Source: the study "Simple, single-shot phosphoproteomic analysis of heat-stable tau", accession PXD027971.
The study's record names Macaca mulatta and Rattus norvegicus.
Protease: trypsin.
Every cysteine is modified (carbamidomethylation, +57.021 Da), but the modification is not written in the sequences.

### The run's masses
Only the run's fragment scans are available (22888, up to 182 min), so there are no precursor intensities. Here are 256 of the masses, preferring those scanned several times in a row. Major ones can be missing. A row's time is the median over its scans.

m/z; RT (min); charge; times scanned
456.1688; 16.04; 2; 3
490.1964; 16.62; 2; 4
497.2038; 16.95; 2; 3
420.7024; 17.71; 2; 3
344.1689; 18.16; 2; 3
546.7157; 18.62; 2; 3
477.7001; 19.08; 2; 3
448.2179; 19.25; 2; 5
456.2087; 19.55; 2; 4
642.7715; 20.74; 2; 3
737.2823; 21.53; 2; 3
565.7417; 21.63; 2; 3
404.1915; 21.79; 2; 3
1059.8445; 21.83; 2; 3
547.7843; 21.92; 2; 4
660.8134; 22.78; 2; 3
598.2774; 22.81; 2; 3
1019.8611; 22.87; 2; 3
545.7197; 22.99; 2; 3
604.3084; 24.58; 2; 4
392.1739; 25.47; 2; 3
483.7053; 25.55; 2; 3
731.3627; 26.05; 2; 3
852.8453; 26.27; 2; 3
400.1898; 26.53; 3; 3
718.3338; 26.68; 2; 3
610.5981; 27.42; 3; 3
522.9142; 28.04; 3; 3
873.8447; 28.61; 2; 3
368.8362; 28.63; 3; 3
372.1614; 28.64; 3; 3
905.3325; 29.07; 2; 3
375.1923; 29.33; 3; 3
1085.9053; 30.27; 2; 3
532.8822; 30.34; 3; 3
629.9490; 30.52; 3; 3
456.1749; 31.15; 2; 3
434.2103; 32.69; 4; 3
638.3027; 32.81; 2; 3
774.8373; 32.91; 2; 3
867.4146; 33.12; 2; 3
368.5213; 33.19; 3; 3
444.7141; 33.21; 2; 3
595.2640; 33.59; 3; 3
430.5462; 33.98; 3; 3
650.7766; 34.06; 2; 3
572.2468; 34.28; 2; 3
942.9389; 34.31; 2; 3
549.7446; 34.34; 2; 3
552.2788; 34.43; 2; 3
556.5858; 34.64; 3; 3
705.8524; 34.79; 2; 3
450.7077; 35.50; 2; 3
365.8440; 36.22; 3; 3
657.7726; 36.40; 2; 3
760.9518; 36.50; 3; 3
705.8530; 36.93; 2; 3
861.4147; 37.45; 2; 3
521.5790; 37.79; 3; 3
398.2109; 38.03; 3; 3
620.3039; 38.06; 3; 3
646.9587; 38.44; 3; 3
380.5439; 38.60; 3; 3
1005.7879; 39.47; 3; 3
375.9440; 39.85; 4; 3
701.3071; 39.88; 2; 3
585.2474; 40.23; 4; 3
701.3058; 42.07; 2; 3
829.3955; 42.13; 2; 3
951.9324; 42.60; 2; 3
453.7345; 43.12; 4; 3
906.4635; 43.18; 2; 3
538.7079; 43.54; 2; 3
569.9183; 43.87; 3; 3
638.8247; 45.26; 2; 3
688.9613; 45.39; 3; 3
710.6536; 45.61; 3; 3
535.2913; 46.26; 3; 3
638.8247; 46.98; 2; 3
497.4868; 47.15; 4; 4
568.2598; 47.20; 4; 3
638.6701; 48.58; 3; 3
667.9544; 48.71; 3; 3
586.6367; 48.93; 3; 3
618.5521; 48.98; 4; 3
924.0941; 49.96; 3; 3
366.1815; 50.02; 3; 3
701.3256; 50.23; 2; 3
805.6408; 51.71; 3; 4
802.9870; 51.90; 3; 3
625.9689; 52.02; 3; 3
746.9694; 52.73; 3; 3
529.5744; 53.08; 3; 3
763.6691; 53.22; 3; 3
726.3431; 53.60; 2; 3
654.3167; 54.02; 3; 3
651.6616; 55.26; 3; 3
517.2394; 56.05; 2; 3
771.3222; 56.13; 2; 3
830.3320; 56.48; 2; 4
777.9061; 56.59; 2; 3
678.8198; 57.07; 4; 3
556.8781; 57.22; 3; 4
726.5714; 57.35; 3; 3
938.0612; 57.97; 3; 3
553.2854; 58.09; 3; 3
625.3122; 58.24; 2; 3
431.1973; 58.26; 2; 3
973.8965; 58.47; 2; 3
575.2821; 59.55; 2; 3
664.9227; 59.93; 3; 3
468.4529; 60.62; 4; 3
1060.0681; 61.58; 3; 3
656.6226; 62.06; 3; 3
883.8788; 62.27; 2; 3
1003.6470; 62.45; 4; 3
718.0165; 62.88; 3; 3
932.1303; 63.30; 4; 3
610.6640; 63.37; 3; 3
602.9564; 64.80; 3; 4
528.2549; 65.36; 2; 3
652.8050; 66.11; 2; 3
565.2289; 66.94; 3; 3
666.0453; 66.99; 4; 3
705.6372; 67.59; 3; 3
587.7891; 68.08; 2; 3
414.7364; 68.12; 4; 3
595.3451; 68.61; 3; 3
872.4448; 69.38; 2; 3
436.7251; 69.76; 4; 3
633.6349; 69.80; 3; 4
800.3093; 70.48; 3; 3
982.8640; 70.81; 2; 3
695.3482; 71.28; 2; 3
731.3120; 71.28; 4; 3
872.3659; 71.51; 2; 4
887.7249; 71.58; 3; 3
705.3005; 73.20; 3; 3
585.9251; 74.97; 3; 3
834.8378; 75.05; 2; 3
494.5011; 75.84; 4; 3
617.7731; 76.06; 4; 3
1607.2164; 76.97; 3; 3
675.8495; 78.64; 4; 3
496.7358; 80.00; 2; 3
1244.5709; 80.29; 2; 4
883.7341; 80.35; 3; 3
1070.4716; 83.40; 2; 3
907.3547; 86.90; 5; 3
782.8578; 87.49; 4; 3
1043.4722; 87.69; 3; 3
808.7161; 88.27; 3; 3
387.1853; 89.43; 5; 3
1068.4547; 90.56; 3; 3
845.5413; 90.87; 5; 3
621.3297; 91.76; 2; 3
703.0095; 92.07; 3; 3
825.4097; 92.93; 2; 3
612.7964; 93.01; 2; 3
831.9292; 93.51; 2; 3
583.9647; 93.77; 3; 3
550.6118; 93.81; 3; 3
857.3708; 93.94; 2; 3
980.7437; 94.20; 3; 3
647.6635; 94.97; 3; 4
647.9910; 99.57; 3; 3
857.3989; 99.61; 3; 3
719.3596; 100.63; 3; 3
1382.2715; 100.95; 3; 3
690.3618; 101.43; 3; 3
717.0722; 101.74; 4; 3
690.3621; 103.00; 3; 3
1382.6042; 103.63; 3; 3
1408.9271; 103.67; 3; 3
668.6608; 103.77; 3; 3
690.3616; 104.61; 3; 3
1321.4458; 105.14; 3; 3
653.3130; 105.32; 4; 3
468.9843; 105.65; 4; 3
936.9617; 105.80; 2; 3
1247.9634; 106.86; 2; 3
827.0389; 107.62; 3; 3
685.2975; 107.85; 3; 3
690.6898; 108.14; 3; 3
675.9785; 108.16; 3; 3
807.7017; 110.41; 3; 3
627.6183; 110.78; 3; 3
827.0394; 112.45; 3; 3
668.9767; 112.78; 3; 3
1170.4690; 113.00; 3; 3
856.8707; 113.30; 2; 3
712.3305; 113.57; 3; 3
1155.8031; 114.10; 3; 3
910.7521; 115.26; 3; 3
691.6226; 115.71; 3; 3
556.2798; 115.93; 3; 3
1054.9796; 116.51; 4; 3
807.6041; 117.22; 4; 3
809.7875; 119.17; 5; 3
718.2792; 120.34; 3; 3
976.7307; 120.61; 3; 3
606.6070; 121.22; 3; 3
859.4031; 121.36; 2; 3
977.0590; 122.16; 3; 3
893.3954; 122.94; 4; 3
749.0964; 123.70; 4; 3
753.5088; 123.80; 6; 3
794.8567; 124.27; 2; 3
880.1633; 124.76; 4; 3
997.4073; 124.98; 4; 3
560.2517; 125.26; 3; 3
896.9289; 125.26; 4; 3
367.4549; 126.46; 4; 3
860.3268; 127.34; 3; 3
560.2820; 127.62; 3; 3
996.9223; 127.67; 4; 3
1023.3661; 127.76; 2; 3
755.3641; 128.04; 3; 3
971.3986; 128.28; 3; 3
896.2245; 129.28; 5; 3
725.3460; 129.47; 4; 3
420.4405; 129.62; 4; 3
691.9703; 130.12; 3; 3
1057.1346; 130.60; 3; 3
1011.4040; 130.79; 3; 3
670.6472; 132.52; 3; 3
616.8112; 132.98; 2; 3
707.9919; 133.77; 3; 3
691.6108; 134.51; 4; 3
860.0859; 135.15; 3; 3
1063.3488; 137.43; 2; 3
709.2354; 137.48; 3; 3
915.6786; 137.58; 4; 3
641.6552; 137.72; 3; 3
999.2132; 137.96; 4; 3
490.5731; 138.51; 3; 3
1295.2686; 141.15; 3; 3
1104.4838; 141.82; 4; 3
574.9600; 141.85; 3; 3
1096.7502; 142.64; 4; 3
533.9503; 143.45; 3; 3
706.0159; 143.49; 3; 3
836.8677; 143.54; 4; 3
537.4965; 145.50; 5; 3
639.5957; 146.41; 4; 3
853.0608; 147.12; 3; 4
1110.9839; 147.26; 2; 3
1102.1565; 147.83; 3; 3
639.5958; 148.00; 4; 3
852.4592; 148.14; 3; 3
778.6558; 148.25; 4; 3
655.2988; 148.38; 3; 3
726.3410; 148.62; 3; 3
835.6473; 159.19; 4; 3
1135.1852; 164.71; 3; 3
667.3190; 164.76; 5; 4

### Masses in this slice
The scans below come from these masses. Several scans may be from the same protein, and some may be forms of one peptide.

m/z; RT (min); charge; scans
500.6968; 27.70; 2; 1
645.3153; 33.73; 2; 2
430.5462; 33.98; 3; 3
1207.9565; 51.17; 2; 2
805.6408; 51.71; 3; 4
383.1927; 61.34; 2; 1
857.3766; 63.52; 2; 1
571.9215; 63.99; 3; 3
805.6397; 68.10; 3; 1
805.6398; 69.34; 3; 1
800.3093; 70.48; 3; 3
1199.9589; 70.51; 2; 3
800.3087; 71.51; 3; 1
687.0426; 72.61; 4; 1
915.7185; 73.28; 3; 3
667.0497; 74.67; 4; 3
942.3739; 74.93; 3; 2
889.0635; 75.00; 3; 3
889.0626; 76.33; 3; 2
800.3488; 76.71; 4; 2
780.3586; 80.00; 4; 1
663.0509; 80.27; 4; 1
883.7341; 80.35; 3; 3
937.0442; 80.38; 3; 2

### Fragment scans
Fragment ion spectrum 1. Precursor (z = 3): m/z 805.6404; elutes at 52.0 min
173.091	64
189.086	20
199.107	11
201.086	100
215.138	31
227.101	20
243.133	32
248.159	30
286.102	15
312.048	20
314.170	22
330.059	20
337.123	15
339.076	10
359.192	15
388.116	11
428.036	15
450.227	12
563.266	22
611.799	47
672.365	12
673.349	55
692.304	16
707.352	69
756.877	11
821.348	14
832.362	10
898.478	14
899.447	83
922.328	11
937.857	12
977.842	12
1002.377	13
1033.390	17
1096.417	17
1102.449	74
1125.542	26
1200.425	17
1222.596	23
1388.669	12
Putative IDs:
* AELEEM[+15.9949]EETHPS[+79.9663]DEEGEETK [90%]
Matched peaks: {"b2": 201.09, "y10-H3PO4": 1102.45, "a2": 173.09, "internal-EL": 243.13, "internal-EL-CO": 215.14, "y2": 248.16, "y5": 563.27, "b3": 314.17, "y10": 1200.43, "y6": 692.30, "y3-H2O": 359.19, "y7": 821.35, "y17-H3PO4++": 1002.38, "y16-H3PO4++": 937.86, "y16-H2O++": 977.84, "y15++": 922.33}

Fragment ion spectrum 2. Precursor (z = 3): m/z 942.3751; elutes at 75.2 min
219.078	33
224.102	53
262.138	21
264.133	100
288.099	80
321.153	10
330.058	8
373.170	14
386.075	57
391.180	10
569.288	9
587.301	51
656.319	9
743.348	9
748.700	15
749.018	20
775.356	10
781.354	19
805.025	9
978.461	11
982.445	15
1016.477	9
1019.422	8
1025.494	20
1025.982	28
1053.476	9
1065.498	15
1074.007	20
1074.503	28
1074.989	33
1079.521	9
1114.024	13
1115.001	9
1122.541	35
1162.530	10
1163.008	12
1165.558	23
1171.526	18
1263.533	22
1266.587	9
Putative IDs:
* M[+15.9949]AS[+79.9663]PPPSGPPS[+79.9663]AAHTPFHQS[+79.9663]PVEDK [50%]
* M[+15.9949]AS[+79.9663]PPPSGPPSAAHT[+79.9663]PFHQS[+79.9663]PVEDK [25%]
* M[+15.9949]AS[+79.9663]PPPS[+79.9663]GPPSAAHTPFHQS[+79.9663]PVEDK [15%]
Positional isomers that this scan does not fully resolve.
Matched peaks, taking the likeliest candidate: {"b3-H3PO4": 288.10, "b3": 386.08, "y5": 587.30, "b2": 219.08, "y10-H3PO4": 1165.56, "y10": 1263.53, "y2": 262.14, "y22-H3PO4++": 1171.53, "y3-H2O": 373.17, "y3": 391.18, "y5-H2O": 569.29, "y6-H3PO4": 656.32, "y8": 1019.42}

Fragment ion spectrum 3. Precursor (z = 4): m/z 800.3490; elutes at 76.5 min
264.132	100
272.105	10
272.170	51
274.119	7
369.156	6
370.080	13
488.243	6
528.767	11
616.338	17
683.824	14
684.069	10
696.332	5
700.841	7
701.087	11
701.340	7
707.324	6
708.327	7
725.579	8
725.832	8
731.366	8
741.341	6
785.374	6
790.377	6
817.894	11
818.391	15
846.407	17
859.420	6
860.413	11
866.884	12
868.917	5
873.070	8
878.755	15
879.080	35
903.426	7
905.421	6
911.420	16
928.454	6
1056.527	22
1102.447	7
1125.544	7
Putative IDs:
* MAS[+79.9663]PPPSGPPSAAHTPFHQS[+79.9663]PVEDKSEPR [85%]
Matched peaks: {"y2": 272.17, "y9": 1056.53, "y5": 616.34, "y25+++": 911.42, "y14-H3PO4++ 13C": 818.39, "b3": 370.08, "y14++": 866.88, "y14-H3PO4++": 817.89, "y7": 860.41, "y9++": 528.77, "b3-H3PO4": 272.11, "y6": 731.37, "y10-H3PO4": 1125.54, "b4-H3PO4": 369.16, "y4": 488.24, "b8-H3PO4": 707.32}

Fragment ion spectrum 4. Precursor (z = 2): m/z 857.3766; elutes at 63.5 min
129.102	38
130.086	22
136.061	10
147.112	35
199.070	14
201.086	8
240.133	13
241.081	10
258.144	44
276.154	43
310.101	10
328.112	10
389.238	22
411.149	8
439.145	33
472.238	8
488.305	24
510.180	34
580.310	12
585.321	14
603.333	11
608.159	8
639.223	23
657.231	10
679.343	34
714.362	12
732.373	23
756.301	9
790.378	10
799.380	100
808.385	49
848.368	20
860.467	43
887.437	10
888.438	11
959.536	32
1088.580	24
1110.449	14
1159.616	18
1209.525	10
Putative IDs:
* EES[+79.9663]EAEVKEDVIEK [99%]
Matched peaks: {"parent-H3PO4++": 808.39, "y2-H2O": 258.14, "y2": 276.15, "y7": 860.47, "y1-H2O": 129.10, "y1": 147.11, "y12-H3PO4++": 679.34, "y8": 959.54, "y4": 488.31, "y9": 1088.58, "y6": 732.37, "y3": 389.24, "y1-NH3": 130.09, "parent-H2O++": 848.37, "y10": 1159.62, "y5-H2O": 585.32, "y10++": 580.31, "y6-H2O": 714.36, "y5": 603.33, "b3-H3PO4": 328.11, "b2-H2O": 241.08, "b6-H3PO4": 657.23, "b7-H3PO4": 756.30, "internal-VKED": 472.24, "b5-H2O": 608.16, "internal-EA": 201.09}

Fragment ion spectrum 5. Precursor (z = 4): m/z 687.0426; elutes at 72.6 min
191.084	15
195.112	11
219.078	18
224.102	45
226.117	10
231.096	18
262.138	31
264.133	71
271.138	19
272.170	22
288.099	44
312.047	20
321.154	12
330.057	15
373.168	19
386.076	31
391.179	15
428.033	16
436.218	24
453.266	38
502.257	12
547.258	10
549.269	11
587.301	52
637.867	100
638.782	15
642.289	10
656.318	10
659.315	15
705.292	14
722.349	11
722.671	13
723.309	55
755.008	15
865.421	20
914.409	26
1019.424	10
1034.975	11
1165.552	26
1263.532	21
Putative IDs:
* M[+15.9949]AS[+79.9663]PPPSGPPSAAHTPFHQS[+79.9663]PVEDK [98%]
Matched peaks: {"b8-H3PO4": 723.31, "y5": 587.30, "b3-H3PO4": 288.10, "y2": 262.14, "b3": 386.08, "y10-H3PO4": 1165.55, "y16++": 914.41, "internal-PPPSG": 436.22, "y10": 1263.53, "y16-H3PO4++": 865.42, "y3-H2O": 373.17, "b2": 219.08, "a2": 191.08, "y21+++": 755.01, "y3": 391.18, "internal-PP": 195.11, "y6-H3PO4": 656.32, "y17+++": 642.29, "y8": 1019.42}

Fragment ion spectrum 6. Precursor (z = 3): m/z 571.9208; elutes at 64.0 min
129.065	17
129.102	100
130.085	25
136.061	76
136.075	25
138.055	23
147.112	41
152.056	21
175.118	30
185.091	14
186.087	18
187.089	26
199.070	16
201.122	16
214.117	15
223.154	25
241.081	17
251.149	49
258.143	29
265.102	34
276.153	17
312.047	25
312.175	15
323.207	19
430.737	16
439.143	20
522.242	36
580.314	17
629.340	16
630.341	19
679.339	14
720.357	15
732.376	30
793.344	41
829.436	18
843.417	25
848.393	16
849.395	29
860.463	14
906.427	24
Same neutral mass as scan 4, in a different charge state and at about the same time. Recurring here: that scan's y1, y2, y6, y7 and y10++.
Putative IDs:
* EES[+79.9663]EAEVKEDVIEK [90%]
Matched peaks: {"y1-H2O": 129.10, "y1": 147.11, "y6": 732.38, "y2-H2O": 258.14, "y1-NH3": 130.09, "y10++": 580.31, "y2": 276.15, "b2-H2O": 241.08, "y7++": 430.74, "y12-H3PO4++": 679.34, "y7": 860.46}

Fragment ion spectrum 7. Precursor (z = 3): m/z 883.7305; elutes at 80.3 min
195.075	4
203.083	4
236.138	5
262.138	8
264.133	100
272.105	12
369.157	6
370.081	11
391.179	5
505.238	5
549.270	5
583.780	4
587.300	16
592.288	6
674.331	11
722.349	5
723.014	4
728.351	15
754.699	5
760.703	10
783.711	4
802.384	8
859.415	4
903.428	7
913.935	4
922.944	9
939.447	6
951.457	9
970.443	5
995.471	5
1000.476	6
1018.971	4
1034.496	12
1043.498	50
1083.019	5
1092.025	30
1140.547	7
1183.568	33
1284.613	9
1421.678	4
Against scan 5, this peptide measures about 95.97 Da lighter. Shared peaks include scan 5's y2, y3 and y5.
Putative IDs:
* MAS[+79.9663]PPPSGPPSAAHTPFHQSPVEDK [99%]
Matched peaks: {"y20++": 1043.50, "y10": 1183.57, "y21++": 1092.03, "y5": 587.30, "b3-H3PO4": 272.11, "y20-H2O++": 1034.50, "b3": 370.08, "y6": 674.33, "y22+++": 760.70, "y11": 1284.61, "y17++": 922.94, "y18++": 951.46, "y7": 802.38, "y2": 262.14, "y22++": 1140.55, "y10++": 592.29, "b4-H3PO4": 369.16, "y8": 939.45, "y21-H2O++": 1083.02, "y3": 391.18, "b2": 203.08, "y10-NH3++": 583.78, "y12": 1421.68, "y17-H2O++": 913.94}

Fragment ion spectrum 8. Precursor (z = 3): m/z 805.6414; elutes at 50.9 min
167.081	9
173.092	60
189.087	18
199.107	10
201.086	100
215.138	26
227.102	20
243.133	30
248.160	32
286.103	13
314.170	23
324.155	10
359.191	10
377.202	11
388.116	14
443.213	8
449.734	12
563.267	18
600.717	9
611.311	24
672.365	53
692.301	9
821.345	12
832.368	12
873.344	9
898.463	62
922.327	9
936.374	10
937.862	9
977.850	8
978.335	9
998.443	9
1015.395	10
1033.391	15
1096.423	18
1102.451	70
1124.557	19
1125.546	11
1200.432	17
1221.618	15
The same precursor as scan 1. Shared peaks include scan 1's b2, b3, y2, y5, y6, y7, y10 and y15++.
Putative IDs:
* AELEEM[+15.9949]EETHPS[+79.9663]DEEGEETK [99%]
Matched peaks: {"b2": 201.09, "y10-H3PO4": 1102.45, "a2": 173.09, "y2": 248.16, "internal-EL": 243.13, "internal-EL-CO": 215.14, "b3": 314.17, "y5": 563.27, "y10": 1200.43, "y7": 821.35, "y3": 377.20, "y3-H2O": 359.19, "y8": 936.37, "y10++": 600.72, "y15-H3PO4++": 873.34, "y15++": 922.33, "y16-H3PO4++": 937.86, "y6": 692.30, "y16-NH3++": 978.34, "b4": 443.21, "y16-H2O++": 977.85}

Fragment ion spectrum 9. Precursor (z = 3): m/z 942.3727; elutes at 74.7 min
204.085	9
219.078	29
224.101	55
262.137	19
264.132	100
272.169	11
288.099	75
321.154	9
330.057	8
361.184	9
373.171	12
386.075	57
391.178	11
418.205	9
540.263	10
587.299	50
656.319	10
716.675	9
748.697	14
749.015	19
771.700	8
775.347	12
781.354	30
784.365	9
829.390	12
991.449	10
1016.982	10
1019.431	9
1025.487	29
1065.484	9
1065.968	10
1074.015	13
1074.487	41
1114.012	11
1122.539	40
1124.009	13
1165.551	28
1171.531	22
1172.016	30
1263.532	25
Putative IDs:
* M[+15.9949]AS[+79.9663]PPPSGPPSAAHT[+79.9663]PFHQS[+79.9663]PVEDK [35%]
* M[+15.9949]AS[+79.9663]PPPS[+79.9663]GPPSAAHTPFHQS[+79.9663]PVEDK [30%]
* M[+15.9949]AS[+79.9663]PPPSGPPS[+79.9663]AAHTPFHQS[+79.9663]PVEDK [20%]
Positional isomers that this scan does not fully resolve.
Matched peaks, taking the likeliest candidate: {"b3-H3PO4": 288.10, "b3": 386.08, "y5": 587.30, "b2": 219.08, "y10-H3PO4": 1165.55, "y10": 1263.53, "y22-H3PO4++": 1171.53, "y2": 262.14, "y3-H2O": 373.17, "y3": 391.18, "y6-H3PO4": 656.32}

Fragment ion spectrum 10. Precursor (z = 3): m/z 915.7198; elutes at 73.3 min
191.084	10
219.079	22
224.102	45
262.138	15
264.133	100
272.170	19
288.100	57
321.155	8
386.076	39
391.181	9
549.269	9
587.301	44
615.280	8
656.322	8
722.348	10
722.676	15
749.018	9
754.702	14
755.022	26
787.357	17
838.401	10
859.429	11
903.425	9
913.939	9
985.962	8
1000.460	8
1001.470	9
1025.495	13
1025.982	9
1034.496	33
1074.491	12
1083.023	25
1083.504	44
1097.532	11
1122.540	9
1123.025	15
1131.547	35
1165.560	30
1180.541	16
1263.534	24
Same neutral mass as scan 5, at another charge. The peaks in common include that scan's b2, b3, y2, y3, y5 and y10.
Putative IDs:
* M[+15.9949]AS[+79.9663]PPPSGPPSAAHTPFHQS[+79.9663]PVEDK [90%]
Matched peaks: {"b3-H3PO4": 288.10, "y5": 587.30, "b3": 386.08, "y22-H3PO4++": 1131.55, "y20-H3PO4++": 1034.50, "y10-H3PO4": 1165.56, "y21-H3PO4++": 1083.02, "y10": 1263.53, "b2": 219.08, "y22+++": 787.36, "y22++": 1180.54, "y2": 262.14, "a2": 191.08, "y17-H3PO4++": 913.94, "y3": 391.18, "y6-H3PO4": 656.32, "y19-H3PO4++": 985.96}

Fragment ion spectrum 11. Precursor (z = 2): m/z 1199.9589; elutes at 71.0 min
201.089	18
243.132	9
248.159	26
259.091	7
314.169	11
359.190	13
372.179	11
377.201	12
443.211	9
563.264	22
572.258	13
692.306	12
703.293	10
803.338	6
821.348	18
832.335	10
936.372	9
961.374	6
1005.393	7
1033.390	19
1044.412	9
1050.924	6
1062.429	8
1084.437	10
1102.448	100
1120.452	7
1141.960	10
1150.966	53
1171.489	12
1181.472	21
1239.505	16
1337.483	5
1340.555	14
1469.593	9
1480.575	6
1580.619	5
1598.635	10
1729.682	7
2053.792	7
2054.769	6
Against scan 1, the neutral mass is about 16.00 Da lighter. Recurring here: that scan's b3, y2, y5, y6 and y7.
Putative IDs:
* AELEEMEETHPS[+79.9663]DEEGEETK [99%]
Matched peaks: {"y10-H3PO4": 1102.45, "parent-H3PO4++": 1150.97, "y2": 248.16, "y5": 563.26, "b10-H2O": 1181.47, "y7": 821.35, "y11-H3PO4": 1239.51, "y12-H3PO4": 1340.56, "y3-H2O": 359.19, "b5": 572.26, "y6": 692.31, "y3": 377.20, "b3": 314.17, "b7": 832.34, "y14-H3PO4": 1598.64, "b6": 703.29, "b4": 443.21, "b9-H2O": 1044.41, "y13-H3PO4": 1469.59, "y8": 936.37, "internal-EL": 243.13, "b9": 1062.43, "y15-H3PO4": 1729.68, "y9-H3PO4": 1005.39, "internal-EE": 259.09, "b8": 961.37, "y7-H2O": 803.34, "y18-H3PO4++": 1050.92, "b13-H3PO4": 1480.58, "y11": 1337.48}

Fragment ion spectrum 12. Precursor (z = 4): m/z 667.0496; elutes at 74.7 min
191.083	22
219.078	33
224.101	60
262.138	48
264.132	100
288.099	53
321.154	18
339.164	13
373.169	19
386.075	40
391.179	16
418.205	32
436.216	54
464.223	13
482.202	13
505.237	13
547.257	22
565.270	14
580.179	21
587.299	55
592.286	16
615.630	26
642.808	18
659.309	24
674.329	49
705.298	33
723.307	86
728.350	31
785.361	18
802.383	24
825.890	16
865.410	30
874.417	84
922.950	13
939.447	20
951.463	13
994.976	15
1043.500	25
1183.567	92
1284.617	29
Relative to scan 10, the neutral mass is about 79.97 Da lighter. Shared peaks include scan 10's b2, b3, y2, y3 and y5. Moved by the same mass: that scan's y10 to 1183.57.
Putative IDs:
* M[+15.9949]AS[+79.9663]PPPSGPPSAAHTPFHQSPVEDK [99%]
Matched peaks: {"y10": 1183.57, "b8-H3PO4": 723.31, "y16++": 874.42, "y5": 587.30, "internal-PPPSG": 436.22, "b3-H3PO4": 288.10, "y6": 674.33, "y2": 262.14, "b3": 386.08, "b2": 219.08, "y21+++": 728.35, "y16-H2O++": 865.41, "y11": 1284.62, "y17+++": 615.63, "y20++": 1043.50, "y7": 802.38, "a2": 191.08, "b5": 580.18, "y8": 939.45, "y3-H2O": 373.17, "y11++": 642.81, "y7-NH3": 785.36, "y10++": 592.29, "y3": 391.18, "y15++": 825.89, "y19++": 994.98, "internal-PSAAHT": 565.27, "y17++": 922.95, "internal-PSAAH": 464.22, "b5-H3PO4": 482.20, "internal-PPSG": 339.16}

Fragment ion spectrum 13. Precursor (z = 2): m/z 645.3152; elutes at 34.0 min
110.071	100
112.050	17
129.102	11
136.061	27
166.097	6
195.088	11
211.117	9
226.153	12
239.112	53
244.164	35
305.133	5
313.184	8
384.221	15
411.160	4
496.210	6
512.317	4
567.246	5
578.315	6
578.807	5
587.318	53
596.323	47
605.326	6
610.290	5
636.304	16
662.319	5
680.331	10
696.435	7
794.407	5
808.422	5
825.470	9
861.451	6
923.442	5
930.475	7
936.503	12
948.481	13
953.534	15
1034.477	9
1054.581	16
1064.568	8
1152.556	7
Putative IDs:
* HTQEALKAS[+79.9663]PK [99%]
Matched peaks: {"imm. H": 110.07, "b2": 239.11, "parent-H3PO4++": 596.32, "y2": 244.16, "y10-H3PO4": 1054.58, "parent-H2O++": 636.30, "y4-H3PO4": 384.22, "y9-H3PO4": 953.53, "b9-H3PO4": 948.48, "y2-H2O": 226.15, "y1-H2O": 129.10, "b6": 680.33, "a2": 211.12, "y8-H3PO4": 825.47, "y9-NH3": 1034.48, "y3-H3PO4": 313.18, "y7-H3PO4": 696.44, "y10": 1152.56, "b8-H2O": 861.45, "b4": 496.21, "y8": 923.44, "b6-H2O": 662.32, "b5": 567.25, "y7": 794.41, "b7": 808.42, "y5": 610.29, "y5-H3PO4": 512.32, "y3": 411.16}

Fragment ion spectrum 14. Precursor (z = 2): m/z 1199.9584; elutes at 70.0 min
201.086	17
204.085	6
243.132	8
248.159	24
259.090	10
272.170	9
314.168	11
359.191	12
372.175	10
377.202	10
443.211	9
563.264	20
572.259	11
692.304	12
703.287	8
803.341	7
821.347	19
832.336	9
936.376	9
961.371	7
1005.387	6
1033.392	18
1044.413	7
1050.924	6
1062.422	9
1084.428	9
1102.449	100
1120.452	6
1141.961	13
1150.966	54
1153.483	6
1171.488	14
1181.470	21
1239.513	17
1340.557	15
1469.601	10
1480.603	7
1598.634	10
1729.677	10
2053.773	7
The same precursor as scan 11. Recurring here: scan 11's b8, b9, y2, y3, y5, y6, y7 and y8.
Putative IDs:
* AELEEMEETHPS[+79.9663]DEEGEETK [98%]
Matched peaks: {"y10-H3PO4": 1102.45, "parent-H3PO4++": 1150.97, "y2": 248.16, "b10-H2O": 1181.47, "y5": 563.26, "y7": 821.35, "b2": 201.09, "y11-H3PO4": 1239.51, "y12-H3PO4": 1340.56, "y3-H2O": 359.19, "y6": 692.30, "b3": 314.17, "b5": 572.26, "y14-H3PO4": 1598.63, "y13-H3PO4": 1469.60, "internal-EE": 259.09, "y3": 377.20, "y15-H3PO4": 1729.68, "internal-ELE": 372.18, "b7": 832.34, "b9": 1062.42, "y8": 936.38, "b4": 443.21, "b6": 703.29, "internal-EL": 243.13, "b8": 961.37, "b9-H2O": 1044.41, "b18-H3PO4": 2053.77, "y7-H2O": 803.34, "y18-H3PO4++": 1050.92, "y9-H3PO4": 1005.39}

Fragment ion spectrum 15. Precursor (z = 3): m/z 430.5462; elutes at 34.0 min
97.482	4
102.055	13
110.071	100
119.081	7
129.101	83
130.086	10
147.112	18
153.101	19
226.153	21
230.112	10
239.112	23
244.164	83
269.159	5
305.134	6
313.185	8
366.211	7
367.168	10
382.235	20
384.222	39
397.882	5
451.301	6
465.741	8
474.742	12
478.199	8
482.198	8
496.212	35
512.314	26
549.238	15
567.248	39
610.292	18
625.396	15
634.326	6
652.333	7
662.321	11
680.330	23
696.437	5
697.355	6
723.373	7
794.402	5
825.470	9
Same neutral mass as scan 13, at another charge and at about the same time. The peaks in common include that scan's b2, b4, b5, b6, y2 and y5.
Putative IDs:
* HTQEALKAS[+79.9663]PK [99%]
Matched peaks: {"imm. H": 110.07, "y1-H2O": 129.10, "y2": 244.16, "y4-H3PO4": 384.22, "b5": 567.25, "b4": 496.21, "y5-H3PO4": 512.31, "b6": 680.33, "b2": 239.11, "y2-H2O": 226.15, "y1": 147.11, "y5": 610.29, "y6-H3PO4": 625.40, "b5-H2O": 549.24, "imm. E": 102.06, "b9-H3PO4++": 474.74, "b6-H2O": 662.32, "b3": 367.17, "internal-TQ": 230.11, "y1-NH3": 130.09, "y8-H3PO4": 825.47, "b4-H2O": 478.20, "y3-H3PO4": 313.19, "y4": 482.20, "a6": 652.33, "y6": 723.37, "parent-H3PO4+++": 397.88, "y7-H3PO4": 696.44}

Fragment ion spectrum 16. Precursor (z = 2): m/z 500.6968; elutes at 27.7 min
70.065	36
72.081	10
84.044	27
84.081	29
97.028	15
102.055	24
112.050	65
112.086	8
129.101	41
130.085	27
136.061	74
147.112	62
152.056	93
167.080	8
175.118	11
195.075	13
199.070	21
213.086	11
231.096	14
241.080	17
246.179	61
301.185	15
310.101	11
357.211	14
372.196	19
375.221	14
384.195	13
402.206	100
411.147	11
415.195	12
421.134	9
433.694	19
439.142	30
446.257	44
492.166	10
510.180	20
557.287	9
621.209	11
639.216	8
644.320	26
Against scan 4, this peptide measures about 713.36 Da lighter. Shared peaks include scan 4's y1. Moved by the same mass: that scan's y8 to 246.18 (y2 here), y9 to 375.22 (y3 here), y10 to 446.26 (y4 here).
Putative IDs:
* EES[+79.9663]EAEVK [99%]
Matched peaks: {"y1": 147.11, "y2": 246.18, "y4": 446.26, "y1-H2O": 129.10, "imm. K-NH3": 84.08, "imm. E-H2O": 84.04, "y1-NH3": 130.09, "y6-H3PO4": 644.32, "a1": 102.06, "b2-H2O": 241.08, "a2": 231.10, "y3-H2O": 357.21, "y3": 375.22, "imm. V": 72.08, "y5-H2O": 557.29}

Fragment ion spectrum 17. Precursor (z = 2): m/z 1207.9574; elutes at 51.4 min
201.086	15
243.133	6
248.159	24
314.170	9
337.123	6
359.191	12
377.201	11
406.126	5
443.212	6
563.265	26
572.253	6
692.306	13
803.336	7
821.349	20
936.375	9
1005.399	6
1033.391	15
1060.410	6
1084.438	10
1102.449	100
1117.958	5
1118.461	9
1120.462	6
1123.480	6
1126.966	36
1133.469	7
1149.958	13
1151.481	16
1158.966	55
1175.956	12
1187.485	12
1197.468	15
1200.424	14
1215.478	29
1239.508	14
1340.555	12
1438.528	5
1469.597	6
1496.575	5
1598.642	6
The same neutral mass as scan 1, at another charge. Recurring here: that scan's b2, b3, y2, y5, y6, y7 and y10.
Putative IDs:
* AELEEM[+15.9949]EETHPS[+79.9663]DEEGEETK [99%]
Matched peaks: {"y10-H3PO4": 1102.45, "parent-H3PO4++": 1158.97, "b10": 1215.48, "y5": 563.27, "y2": 248.16, "y7": 821.35, "b10-CH4SO": 1151.48, "b10-H2O": 1197.47, "b2": 201.09, "y11-H3PO4": 1239.51, "y10": 1200.42, "y6": 692.31, "parent-CH4SO++": 1175.96, "a10": 1187.49, "y12-H3PO4": 1340.56, "y3-H2O": 359.19, "y3": 377.20, "y8": 936.38, "b3": 314.17, "y7-H2O": 803.34, "b9-H2O": 1060.41, "y13-H3PO4": 1469.60, "y14-H3PO4": 1598.64, "b4": 443.21, "y9-H3PO4": 1005.40, "b5": 572.25, "internal-EL": 243.13, "b13-H3PO4": 1496.58, "internal-EEM[+15.9949]": 406.13, "y12": 1438.53}

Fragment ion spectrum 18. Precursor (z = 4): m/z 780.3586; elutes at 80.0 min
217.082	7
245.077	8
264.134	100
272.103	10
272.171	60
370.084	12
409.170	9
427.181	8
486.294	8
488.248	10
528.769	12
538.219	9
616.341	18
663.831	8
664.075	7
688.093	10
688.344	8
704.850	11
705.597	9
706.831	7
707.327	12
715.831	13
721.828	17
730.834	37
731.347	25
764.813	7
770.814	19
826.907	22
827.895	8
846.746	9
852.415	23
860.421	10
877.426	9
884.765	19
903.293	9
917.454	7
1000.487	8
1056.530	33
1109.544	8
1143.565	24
Compared with scan 3, this peptide measures about 79.96 Da lighter. The peaks in common include scan 3's b3, y2, y4, y5, y7, y9 and y9++. Moved by the same mass, divided by the ion's charge: scan 3's y14++ to 826.91, y25+++ to 884.77.
Putative IDs:
* MAS[+79.9663]PPPSGPPSAAHTPFHQSPVEDKSEPR [85%]
Matched peaks: {"y2": 272.17, "y9": 1056.53, "y10": 1143.57, "y24+++": 852.42, "y14++": 826.91, "y25+++": 884.77, "y5": 616.34, "b3": 370.08, "b8-H3PO4": 707.33, "y9++": 528.77, "y12++": 704.85, "y7": 860.42, "y4": 488.25, "y26++++": 688.09, "b3-H3PO4": 272.10, "y15++": 877.43, "y26++++ 13C": 688.34, "internal-ED": 245.08, "internal-SE": 217.08}

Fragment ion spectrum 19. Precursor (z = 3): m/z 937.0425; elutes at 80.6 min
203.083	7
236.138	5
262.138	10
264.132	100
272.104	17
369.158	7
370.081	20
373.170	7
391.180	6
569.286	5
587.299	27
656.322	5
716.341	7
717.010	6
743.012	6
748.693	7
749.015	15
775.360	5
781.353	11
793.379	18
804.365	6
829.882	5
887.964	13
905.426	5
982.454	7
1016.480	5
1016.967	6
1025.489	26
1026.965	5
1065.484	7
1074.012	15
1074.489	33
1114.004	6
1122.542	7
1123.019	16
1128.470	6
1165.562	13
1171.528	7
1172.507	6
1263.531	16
Putative IDs:
* MAS[+79.9663]PPPSGPPSAAHT[+79.9663]PFHQS[+79.9663]PVEDK [40%]
* MAS[+79.9663]PPPSGPPS[+79.9663]AAHTPFHQS[+79.9663]PVEDK [40%]
* MAS[+79.9663]PPPS[+79.9663]GPPSAAHTPFHQS[+79.9663]PVEDK [10%]
Positional isomers that this scan does not fully resolve.
Matched peaks, taking the likeliest candidate: {"y5": 587.30, "b3": 370.08, "b3-H3PO4": 272.10, "y10": 1263.53, "y10-H3PO4": 1165.56, "y2": 262.14, "b4-H3PO4": 369.16, "y22-H3PO4++": 1171.53, "b2": 203.08, "y3-H2O": 373.17, "y3": 391.18, "b9-H3PO4": 804.37, "y6-H3PO4": 656.32, "y5-H2O": 569.29}

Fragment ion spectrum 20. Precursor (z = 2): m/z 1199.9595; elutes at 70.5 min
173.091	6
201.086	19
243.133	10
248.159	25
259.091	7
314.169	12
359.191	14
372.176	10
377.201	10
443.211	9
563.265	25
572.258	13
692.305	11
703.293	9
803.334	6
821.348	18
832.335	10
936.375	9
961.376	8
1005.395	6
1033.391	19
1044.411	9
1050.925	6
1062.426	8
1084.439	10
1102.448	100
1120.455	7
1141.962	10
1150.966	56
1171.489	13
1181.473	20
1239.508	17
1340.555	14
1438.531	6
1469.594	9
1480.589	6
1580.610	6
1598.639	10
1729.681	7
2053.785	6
Same precursor as scan 11. The peaks in common include that scan's b8, b9, y2, y3, y5, y6, y7 and y8.
Putative IDs:
* AELEEMEETHPS[+79.9663]DEEGEETK [99%]
Matched peaks: {"y10-H3PO4": 1102.45, "parent-H3PO4++": 1150.97, "y2": 248.16, "y5": 563.27, "b10-H2O": 1181.47, "b2": 201.09, "y7": 821.35, "y11-H3PO4": 1239.51, "y3-H2O": 359.19, "y12-H3PO4": 1340.56, "b5": 572.26, "b3": 314.17, "y6": 692.31, "internal-ELE": 372.18, "internal-EL": 243.13, "y3": 377.20, "b7": 832.34, "y14-H3PO4": 1598.64, "y13-H3PO4": 1469.59, "b4": 443.21, "b9-H2O": 1044.41, "b6": 703.29, "y8": 936.38, "b9": 1062.43, "b8": 961.38, "y15-H3PO4": 1729.68, "internal-EE": 259.09, "b13-H3PO4": 1480.59, "b18-H3PO4": 2053.79, "y18-H3PO4++": 1050.93, "y9-H3PO4": 1005.40, "y7-H2O": 803.33, "a2": 173.09, "y12": 1438.53}

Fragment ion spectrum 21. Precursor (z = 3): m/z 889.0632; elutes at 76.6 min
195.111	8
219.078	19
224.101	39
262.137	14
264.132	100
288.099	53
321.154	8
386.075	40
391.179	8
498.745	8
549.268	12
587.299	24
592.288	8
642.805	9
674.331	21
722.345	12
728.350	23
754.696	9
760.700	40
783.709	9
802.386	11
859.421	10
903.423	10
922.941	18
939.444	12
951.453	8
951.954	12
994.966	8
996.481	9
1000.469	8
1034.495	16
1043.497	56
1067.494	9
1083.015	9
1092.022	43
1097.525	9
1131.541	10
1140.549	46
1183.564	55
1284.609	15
Same neutral mass as scan 12, in a different charge state, but 2 min later. Recurring here: that scan's y8, y10, y10++, y11, y11++, y17++, y19++ and y20++.
Putative IDs:
* M[+15.9949]AS[+79.9663]PPPSGPPSAAHTPFHQSPVEDK [99%]
Matched peaks: {"y20++": 1043.50, "y10": 1183.56, "b3-H3PO4": 288.10, "y22++": 1140.55, "y21++": 1092.02, "b3": 386.08, "y22+++": 760.70, "y5": 587.30, "y6": 674.33, "b2": 219.08, "y17++": 922.94, "y20-H2O++": 1034.50, "y11": 1284.61, "y2": 262.14, "y8": 939.44, "y18++ 13C": 951.95, "y7": 802.39, "y22-H2O++": 1131.54, "y11++": 642.81, "y21-H2O++": 1083.02, "y18++": 951.45, "y10++": 592.29, "y3": 391.18, "y19++": 994.97, "internal-PP": 195.11}

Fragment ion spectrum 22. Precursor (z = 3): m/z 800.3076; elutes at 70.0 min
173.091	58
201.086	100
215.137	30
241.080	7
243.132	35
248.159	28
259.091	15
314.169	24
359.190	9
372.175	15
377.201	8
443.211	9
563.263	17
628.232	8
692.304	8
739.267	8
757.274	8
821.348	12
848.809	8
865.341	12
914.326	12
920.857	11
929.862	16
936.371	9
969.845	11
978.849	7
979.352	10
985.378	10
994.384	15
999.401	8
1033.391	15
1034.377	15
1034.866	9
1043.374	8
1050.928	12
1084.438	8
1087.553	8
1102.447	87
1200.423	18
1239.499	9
The same neutral mass as scan 14, at another charge and at about the same time. Shared peaks include scan 14's b3, b4, y2, y3, y5, y6, y7 and y8.
Putative IDs:
* AELEEMEETHPS[+79.9663]DEEGEETK [99%]
Matched peaks: {"b2": 201.09, "y10-H3PO4": 1102.45, "a2": 173.09, "internal-EL": 243.13, "internal-EL-CO": 215.14, "y2": 248.16, "b3": 314.17, "y10": 1200.42, "y5": 563.26, "y16-H3PO4++": 929.86, "internal-ELE": 372.18, "y17-H3PO4++": 994.38, "internal-EE": 259.09, "y15-H3PO4++": 865.34, "y7": 821.35, "y18-H3PO4++": 1050.93, "y15++": 914.33, "y16-H2O++": 969.85, "y16++ 13C": 979.35, "y8": 936.37, "y3-H2O": 359.19, "y11-H3PO4": 1239.50, "y17-NH3++": 1034.87, "b4": 443.21, "y6": 692.30, "y3": 377.20, "y14++": 848.81, "y17++": 1043.37, "y16++": 978.85, "internal-EE-H2O": 241.08}

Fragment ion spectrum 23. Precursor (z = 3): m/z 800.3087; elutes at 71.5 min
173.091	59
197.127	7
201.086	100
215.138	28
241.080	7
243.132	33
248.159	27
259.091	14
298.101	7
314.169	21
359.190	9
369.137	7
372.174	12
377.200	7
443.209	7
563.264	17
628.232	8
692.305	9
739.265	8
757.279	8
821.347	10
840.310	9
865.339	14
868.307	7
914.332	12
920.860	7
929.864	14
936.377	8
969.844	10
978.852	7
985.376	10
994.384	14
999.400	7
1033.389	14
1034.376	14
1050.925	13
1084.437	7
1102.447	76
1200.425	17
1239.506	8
Same neutral mass as scan 20, in a different charge state. The peaks in common include scan 20's b3, b4, y2, y3, y5, y6, y7 and y8.
Putative IDs:
* AELEEMEETHPS[+79.9663]DEEGEETK [99%]
Matched peaks: {"b2": 201.09, "y10-H3PO4": 1102.45, "a2": 173.09, "internal-EL": 243.13, "internal-EL-CO": 215.14, "y2": 248.16, "b3": 314.17, "y10": 1200.43, "y5": 563.26, "internal-EE": 259.09, "y17-H3PO4++": 994.38, "y15-H3PO4++": 865.34, "y16-H3PO4++": 929.86, "y18-H3PO4++": 1050.93, "internal-ELE": 372.17, "y15++": 914.33, "y7": 821.35, "y16-H2O++": 969.84, "y3-H2O": 359.19, "y6": 692.31, "y11-H3PO4": 1239.51, "y8": 936.38, "y3": 377.20, "internal-EE-H2O": 241.08, "y16++": 978.85, "b4": 443.21}

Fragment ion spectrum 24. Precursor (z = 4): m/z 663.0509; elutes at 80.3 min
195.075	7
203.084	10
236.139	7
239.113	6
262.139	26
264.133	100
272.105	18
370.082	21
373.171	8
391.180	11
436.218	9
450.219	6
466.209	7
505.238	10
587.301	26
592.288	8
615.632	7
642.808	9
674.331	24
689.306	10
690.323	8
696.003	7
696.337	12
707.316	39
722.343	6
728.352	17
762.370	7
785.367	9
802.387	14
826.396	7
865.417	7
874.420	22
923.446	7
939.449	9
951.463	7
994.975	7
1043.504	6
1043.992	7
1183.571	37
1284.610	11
The same neutral mass as scan 7, in a different charge state and at about the same time. The peaks in common include that scan's y6, y7, y8, y10, y10++, y11, y18++ and y20++.
Putative IDs:
* MAS[+79.9663]PPPSGPPSAAHTPFHQSPVEDK [99%]
Matched peaks: {"b8-H3PO4": 707.32, "y10": 1183.57, "y2": 262.14, "y5": 587.30, "y6": 674.33, "y16++": 874.42, "b3": 370.08, "b3-H3PO4": 272.11, "y21+++": 728.35, "y7": 802.39, "y20+++ 13C": 696.34, "y3": 391.18, "y11": 1284.61, "b2": 203.08, "y11++": 642.81, "internal-PPPSG": 436.22, "y7-NH3": 785.37, "y8": 939.45, "y3-H2O": 373.17, "y10++": 592.29, "b5-H3PO4": 466.21, "y17+++": 615.63, "y16-H2O++": 865.42, "y19++": 994.98, "y20+++": 696.00, "y18++": 951.46, "internal-HT": 239.11, "y20++": 1043.50}

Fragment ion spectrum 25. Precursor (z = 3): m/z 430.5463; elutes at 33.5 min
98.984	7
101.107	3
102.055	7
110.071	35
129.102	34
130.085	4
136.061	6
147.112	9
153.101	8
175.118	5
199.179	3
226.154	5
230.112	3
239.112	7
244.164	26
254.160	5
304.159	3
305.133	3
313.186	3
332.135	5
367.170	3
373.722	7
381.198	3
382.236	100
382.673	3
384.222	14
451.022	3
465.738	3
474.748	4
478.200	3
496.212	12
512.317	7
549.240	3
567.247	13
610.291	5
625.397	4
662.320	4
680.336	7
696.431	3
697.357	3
The same precursor as scan 15. Shared peaks include scan 15's b2, b3, b4, b5, b6, y1, y2 and y5.
Putative IDs:
* HTQEALKAS[+79.9663]PK [99%]
Matched peaks: {"imm. H": 110.07, "y1-H2O": 129.10, "y2": 244.16, "y4-H3PO4": 384.22, "b5": 567.25, "b4": 496.21, "y1": 147.11, "b2": 239.11, "y5-H3PO4": 512.32, "b6": 680.34, "imm. E": 102.06, "y5": 610.29, "y2-H2O": 226.15, "b9-H3PO4++": 474.75, "b6-H2O": 662.32, "y6-H3PO4": 625.40, "y1-NH3": 130.09, "imm. K": 101.11, "b4-H2O": 478.20, "internal-TQ": 230.11, "b5-H2O": 549.24, "b3": 367.17, "y3-H3PO4": 313.19, "y7-H3PO4": 696.43}

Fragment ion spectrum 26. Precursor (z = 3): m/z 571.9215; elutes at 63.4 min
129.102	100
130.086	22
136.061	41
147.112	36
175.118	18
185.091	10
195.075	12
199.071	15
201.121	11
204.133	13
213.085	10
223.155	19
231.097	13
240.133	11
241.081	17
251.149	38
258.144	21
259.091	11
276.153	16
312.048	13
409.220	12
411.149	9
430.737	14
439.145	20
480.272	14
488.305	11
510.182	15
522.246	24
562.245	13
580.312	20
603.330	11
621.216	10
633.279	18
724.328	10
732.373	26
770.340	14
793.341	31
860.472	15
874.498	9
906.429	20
The same precursor as scan 6. Shared peaks include that scan's y1, y2, y6, y7, y7++ and y10++.
Putative IDs:
* EES[+79.9663]EAEVKEDVIEK [99%]
Matched peaks: {"y1-H2O": 129.10, "y1": 147.11, "y6": 732.37, "y1-NH3": 130.09, "y2-H2O": 258.14, "y10++": 580.31, "b2-H2O": 241.08, "y2": 276.15, "y7": 860.47, "y8++": 480.27, "y7++": 430.74, "a2": 231.10, "y4": 488.31, "b2": 259.09, "y5": 603.33}

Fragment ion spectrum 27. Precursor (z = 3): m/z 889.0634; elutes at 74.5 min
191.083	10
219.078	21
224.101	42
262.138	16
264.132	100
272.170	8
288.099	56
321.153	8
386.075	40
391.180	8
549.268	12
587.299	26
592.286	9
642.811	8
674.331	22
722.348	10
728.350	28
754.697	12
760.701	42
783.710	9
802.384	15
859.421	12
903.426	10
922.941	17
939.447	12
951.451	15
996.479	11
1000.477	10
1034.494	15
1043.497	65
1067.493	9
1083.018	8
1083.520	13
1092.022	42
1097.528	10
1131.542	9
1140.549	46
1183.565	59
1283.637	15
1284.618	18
Same precursor as scan 21, but 2 min earlier. Shared peaks include that scan's y11, y11++, y17++, y18++, y20++, y21++, y22++ and y22+++.
Putative IDs:
* M[+15.9949]AS[+79.9663]PPPSGPPSAAHTPFHQSPVEDK [99%]
Matched peaks: {"y20++": 1043.50, "y10": 1183.57, "b3-H3PO4": 288.10, "y22++": 1140.55, "y21++": 1092.02, "y22+++": 760.70, "b3": 386.08, "y5": 587.30, "y6": 674.33, "b2": 219.08, "y11": 1284.62, "y17++": 922.94, "y2": 262.14, "y20-H2O++": 1034.49, "y18++": 951.45, "y7": 802.38, "y21-H2O++ 13C": 1083.52, "y8": 939.45, "a2": 191.08, "y10++": 592.29, "y22-H2O++": 1131.54, "y21-H2O++": 1083.02, "y11++": 642.81, "y3": 391.18}

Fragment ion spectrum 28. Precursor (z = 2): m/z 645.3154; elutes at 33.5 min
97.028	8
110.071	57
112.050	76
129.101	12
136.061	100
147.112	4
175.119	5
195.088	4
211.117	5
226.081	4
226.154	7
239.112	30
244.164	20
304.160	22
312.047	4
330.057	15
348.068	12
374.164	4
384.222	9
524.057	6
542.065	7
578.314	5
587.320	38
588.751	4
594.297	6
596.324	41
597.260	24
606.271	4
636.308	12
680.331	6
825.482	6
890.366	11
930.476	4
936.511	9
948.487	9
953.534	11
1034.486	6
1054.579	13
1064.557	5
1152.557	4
Same precursor as scan 13. The peaks in common include that scan's b2, b6, y2 and y10.
Putative IDs:
* HTQEALKAS[+79.9663]PK [99%]
Matched peaks: {"imm. H": 110.07, "parent-H3PO4++": 596.32, "b2": 239.11, "y2": 244.16, "y10-H3PO4": 1054.58, "parent-H2O++": 636.31, "y1-H2O": 129.10, "y9-H3PO4": 953.53, "b9-H3PO4": 948.49, "y4-H3PO4": 384.22, "y2-H2O": 226.15, "y9-NH3": 1034.49, "b6": 680.33, "y8-H3PO4": 825.48, "a2": 211.12, "y10": 1152.56, "y1": 147.11}

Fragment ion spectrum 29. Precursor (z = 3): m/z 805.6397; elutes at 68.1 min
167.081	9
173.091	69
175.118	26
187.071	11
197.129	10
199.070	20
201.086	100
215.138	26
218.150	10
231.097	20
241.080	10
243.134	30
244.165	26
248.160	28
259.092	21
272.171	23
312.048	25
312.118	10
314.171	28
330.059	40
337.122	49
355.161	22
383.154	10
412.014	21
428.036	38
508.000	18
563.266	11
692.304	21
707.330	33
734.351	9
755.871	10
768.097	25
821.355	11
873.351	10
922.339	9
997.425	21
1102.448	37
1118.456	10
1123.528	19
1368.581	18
The same precursor as scan 1, but 16 min later. The peaks in common include scan 1's b2, b3, y2, y5, y6, y7 and y15++.
Putative IDs:
* AELEEM[+15.9949]EETHPS[+79.9663]DEEGEETK [90%]
Matched peaks: {"b2": 201.09, "a2": 173.09, "y10-H3PO4": 1102.45, "b3": 314.17, "y2": 248.16, "y6": 692.30, "y5": 563.27, "y7": 821.36, "y15-H3PO4++": 873.35, "y15++": 922.34}

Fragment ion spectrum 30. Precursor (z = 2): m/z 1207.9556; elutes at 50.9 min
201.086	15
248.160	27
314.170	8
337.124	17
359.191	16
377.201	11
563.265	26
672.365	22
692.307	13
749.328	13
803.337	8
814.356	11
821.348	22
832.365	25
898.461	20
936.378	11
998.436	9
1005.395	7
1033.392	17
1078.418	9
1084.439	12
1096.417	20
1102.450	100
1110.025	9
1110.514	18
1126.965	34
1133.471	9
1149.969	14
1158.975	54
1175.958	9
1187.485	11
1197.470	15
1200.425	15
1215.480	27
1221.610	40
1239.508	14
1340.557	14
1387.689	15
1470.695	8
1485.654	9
Same neutral mass as scan 29, in a different charge state, but 17 min earlier. Recurring here: scan 29's b2, b3, y2, y5, y6 and y7.
Putative IDs:
* AELEEM[+15.9949]EETHPS[+79.9663]DEEGEETK [99%]
Matched peaks: {"y10-H3PO4": 1102.45, "parent-H3PO4++": 1158.98, "b10": 1215.48, "y2": 248.16, "y5": 563.27, "y7": 821.35, "y3-H2O": 359.19, "y10": 1200.43, "b2": 201.09, "b10-H2O": 1197.47, "y12-H3PO4": 1340.56, "y11-H3PO4": 1239.51, "y6": 692.31, "y3": 377.20, "a10": 1187.49, "y8": 936.38, "parent-CH4SO++": 1175.96, "b9": 1078.42, "b3": 314.17, "y7-H2O": 803.34, "y9-H3PO4": 1005.40}

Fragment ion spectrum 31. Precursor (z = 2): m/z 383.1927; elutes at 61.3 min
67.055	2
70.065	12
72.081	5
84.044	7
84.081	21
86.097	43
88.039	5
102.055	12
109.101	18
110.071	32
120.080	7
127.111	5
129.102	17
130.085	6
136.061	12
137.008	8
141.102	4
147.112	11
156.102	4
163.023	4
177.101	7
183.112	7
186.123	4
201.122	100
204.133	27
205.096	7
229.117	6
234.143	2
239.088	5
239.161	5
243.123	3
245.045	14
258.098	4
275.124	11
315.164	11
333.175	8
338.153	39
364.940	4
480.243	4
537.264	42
Putative IDs:
* DLGFQ[+0.9840]GK [99%]
Matched peaks: {"a2": 201.12, "imm. L/I": 86.10, "y5": 537.26, "y2": 204.13, "imm. K-NH3": 84.08, "y1-H2O": 129.10, "y3-H2O": 315.16, "y1": 147.11, "y3": 333.18, "internal-GF-CO": 177.10, "internal-GF": 205.10, "imm. F": 120.08, "y1-NH3": 130.09, "b2": 229.12, "a1": 88.04, "y2-H2O": 186.12, "y4": 480.24}

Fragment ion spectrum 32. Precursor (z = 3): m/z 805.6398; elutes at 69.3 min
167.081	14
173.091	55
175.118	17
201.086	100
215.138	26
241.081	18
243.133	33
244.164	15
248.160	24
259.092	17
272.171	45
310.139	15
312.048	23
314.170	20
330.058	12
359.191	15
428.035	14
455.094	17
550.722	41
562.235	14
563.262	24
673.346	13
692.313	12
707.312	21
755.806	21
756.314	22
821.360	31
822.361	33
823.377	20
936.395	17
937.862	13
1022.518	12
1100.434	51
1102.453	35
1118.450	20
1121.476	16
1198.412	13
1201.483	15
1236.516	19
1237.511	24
Same precursor as scan 29. Recurring here: scan 29's b2, b3, y2, y5, y6 and y7.
Putative IDs:
* AELEEM[+15.9949]EETHPS[+79.9663]DEEGEETK [90%]
Matched peaks: {"b2": 201.09, "a2": 173.09, "y10-H3PO4": 1102.45, "y7": 821.36, "y2": 248.16, "y5": 563.26, "b3": 314.17, "y8": 936.40, "y3-H2O": 359.19, "y16-H3PO4++": 937.86, "y6": 692.31}

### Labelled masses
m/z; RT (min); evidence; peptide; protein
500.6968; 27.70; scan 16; EES[+79.9663]EAEVK; Map1a
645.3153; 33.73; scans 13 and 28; HTQEALKAS[+79.9663]PK; Map1a
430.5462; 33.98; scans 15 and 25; HTQEALKAS[+79.9663]PK; Map1a
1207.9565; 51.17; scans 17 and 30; AELEEM[+15.9949]EETHPS[+79.9663]DEEGEETK; Map1a
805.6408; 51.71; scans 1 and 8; AELEEM[+15.9949]EETHPS[+79.9663]DEEGEETK; Map1a
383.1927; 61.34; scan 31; DLGFQ[+0.9840]GK; Map1a
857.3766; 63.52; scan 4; EES[+79.9663]EAEVKEDVIEK; Map1a
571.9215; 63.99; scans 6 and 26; EES[+79.9663]EAEVKEDVIEK; Map1a
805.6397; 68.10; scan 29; AELEEM[+15.9949]EETHPS[+79.9663]DEEGEETK; Map1a
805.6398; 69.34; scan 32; AELEEM[+15.9949]EETHPS[+79.9663]DEEGEETK; Map1a
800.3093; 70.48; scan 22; AELEEMEETHPS[+79.9663]DEEGEETK; Map1a
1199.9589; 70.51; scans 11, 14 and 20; AELEEMEETHPS[+79.9663]DEEGEETK; Map1a
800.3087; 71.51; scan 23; AELEEMEETHPS[+79.9663]DEEGEETK; Map1a
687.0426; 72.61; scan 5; M[+15.9949]AS[+79.9663]PPPSGPPSAAHTPFHQS[+79.9663]PVEDK; Map1a
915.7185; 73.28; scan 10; M[+15.9949]AS[+79.9663]PPPSGPPSAAHTPFHQS[+79.9663]PVEDK; Map1a
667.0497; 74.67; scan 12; M[+15.9949]AS[+79.9663]PPPSGPPSAAHTPFHQSPVEDK; Map1a
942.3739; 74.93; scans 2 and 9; M[+15.9949]AS[+79.9663]PPPSGPPS[+79.9663]AAHTPFHQS[+79.9663]PVEDK (site uncertain); Map1a
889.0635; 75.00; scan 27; M[+15.9949]AS[+79.9663]PPPSGPPSAAHTPFHQSPVEDK; Map1a
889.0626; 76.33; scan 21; M[+15.9949]AS[+79.9663]PPPSGPPSAAHTPFHQSPVEDK; Map1a
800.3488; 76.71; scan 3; MAS[+79.9663]PPPSGPPSAAHTPFHQS[+79.9663]PVEDKSEPR; Map1a
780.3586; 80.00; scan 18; MAS[+79.9663]PPPSGPPSAAHTPFHQSPVEDKSEPR; Map1a
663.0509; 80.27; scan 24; MAS[+79.9663]PPPSGPPSAAHTPFHQSPVEDK; Map1a
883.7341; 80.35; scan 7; MAS[+79.9663]PPPSGPPSAAHTPFHQSPVEDK; Map1a
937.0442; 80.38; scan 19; MAS[+79.9663]PPPSGPPSAAHT[+79.9663]PFHQS[+79.9663]PVEDK (site uncertain); Map1a

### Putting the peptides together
- Scans 1, 2, 3, 4, 5, 6, 7, 8, 9, 10, 11, 12, 13, 14, 15, 16, 17, 18, 19, 20, 21, 22, 23, 24, 25, 26, 27, 28, 29, 30, 31 and 32: 7 peptides of Microtubule-associated protein 1A (Map1a, P34926, Rattus norvegicus). These scans cover residues 641-674, 682-692, 701-707 and 988-1016 of its 2774 residues.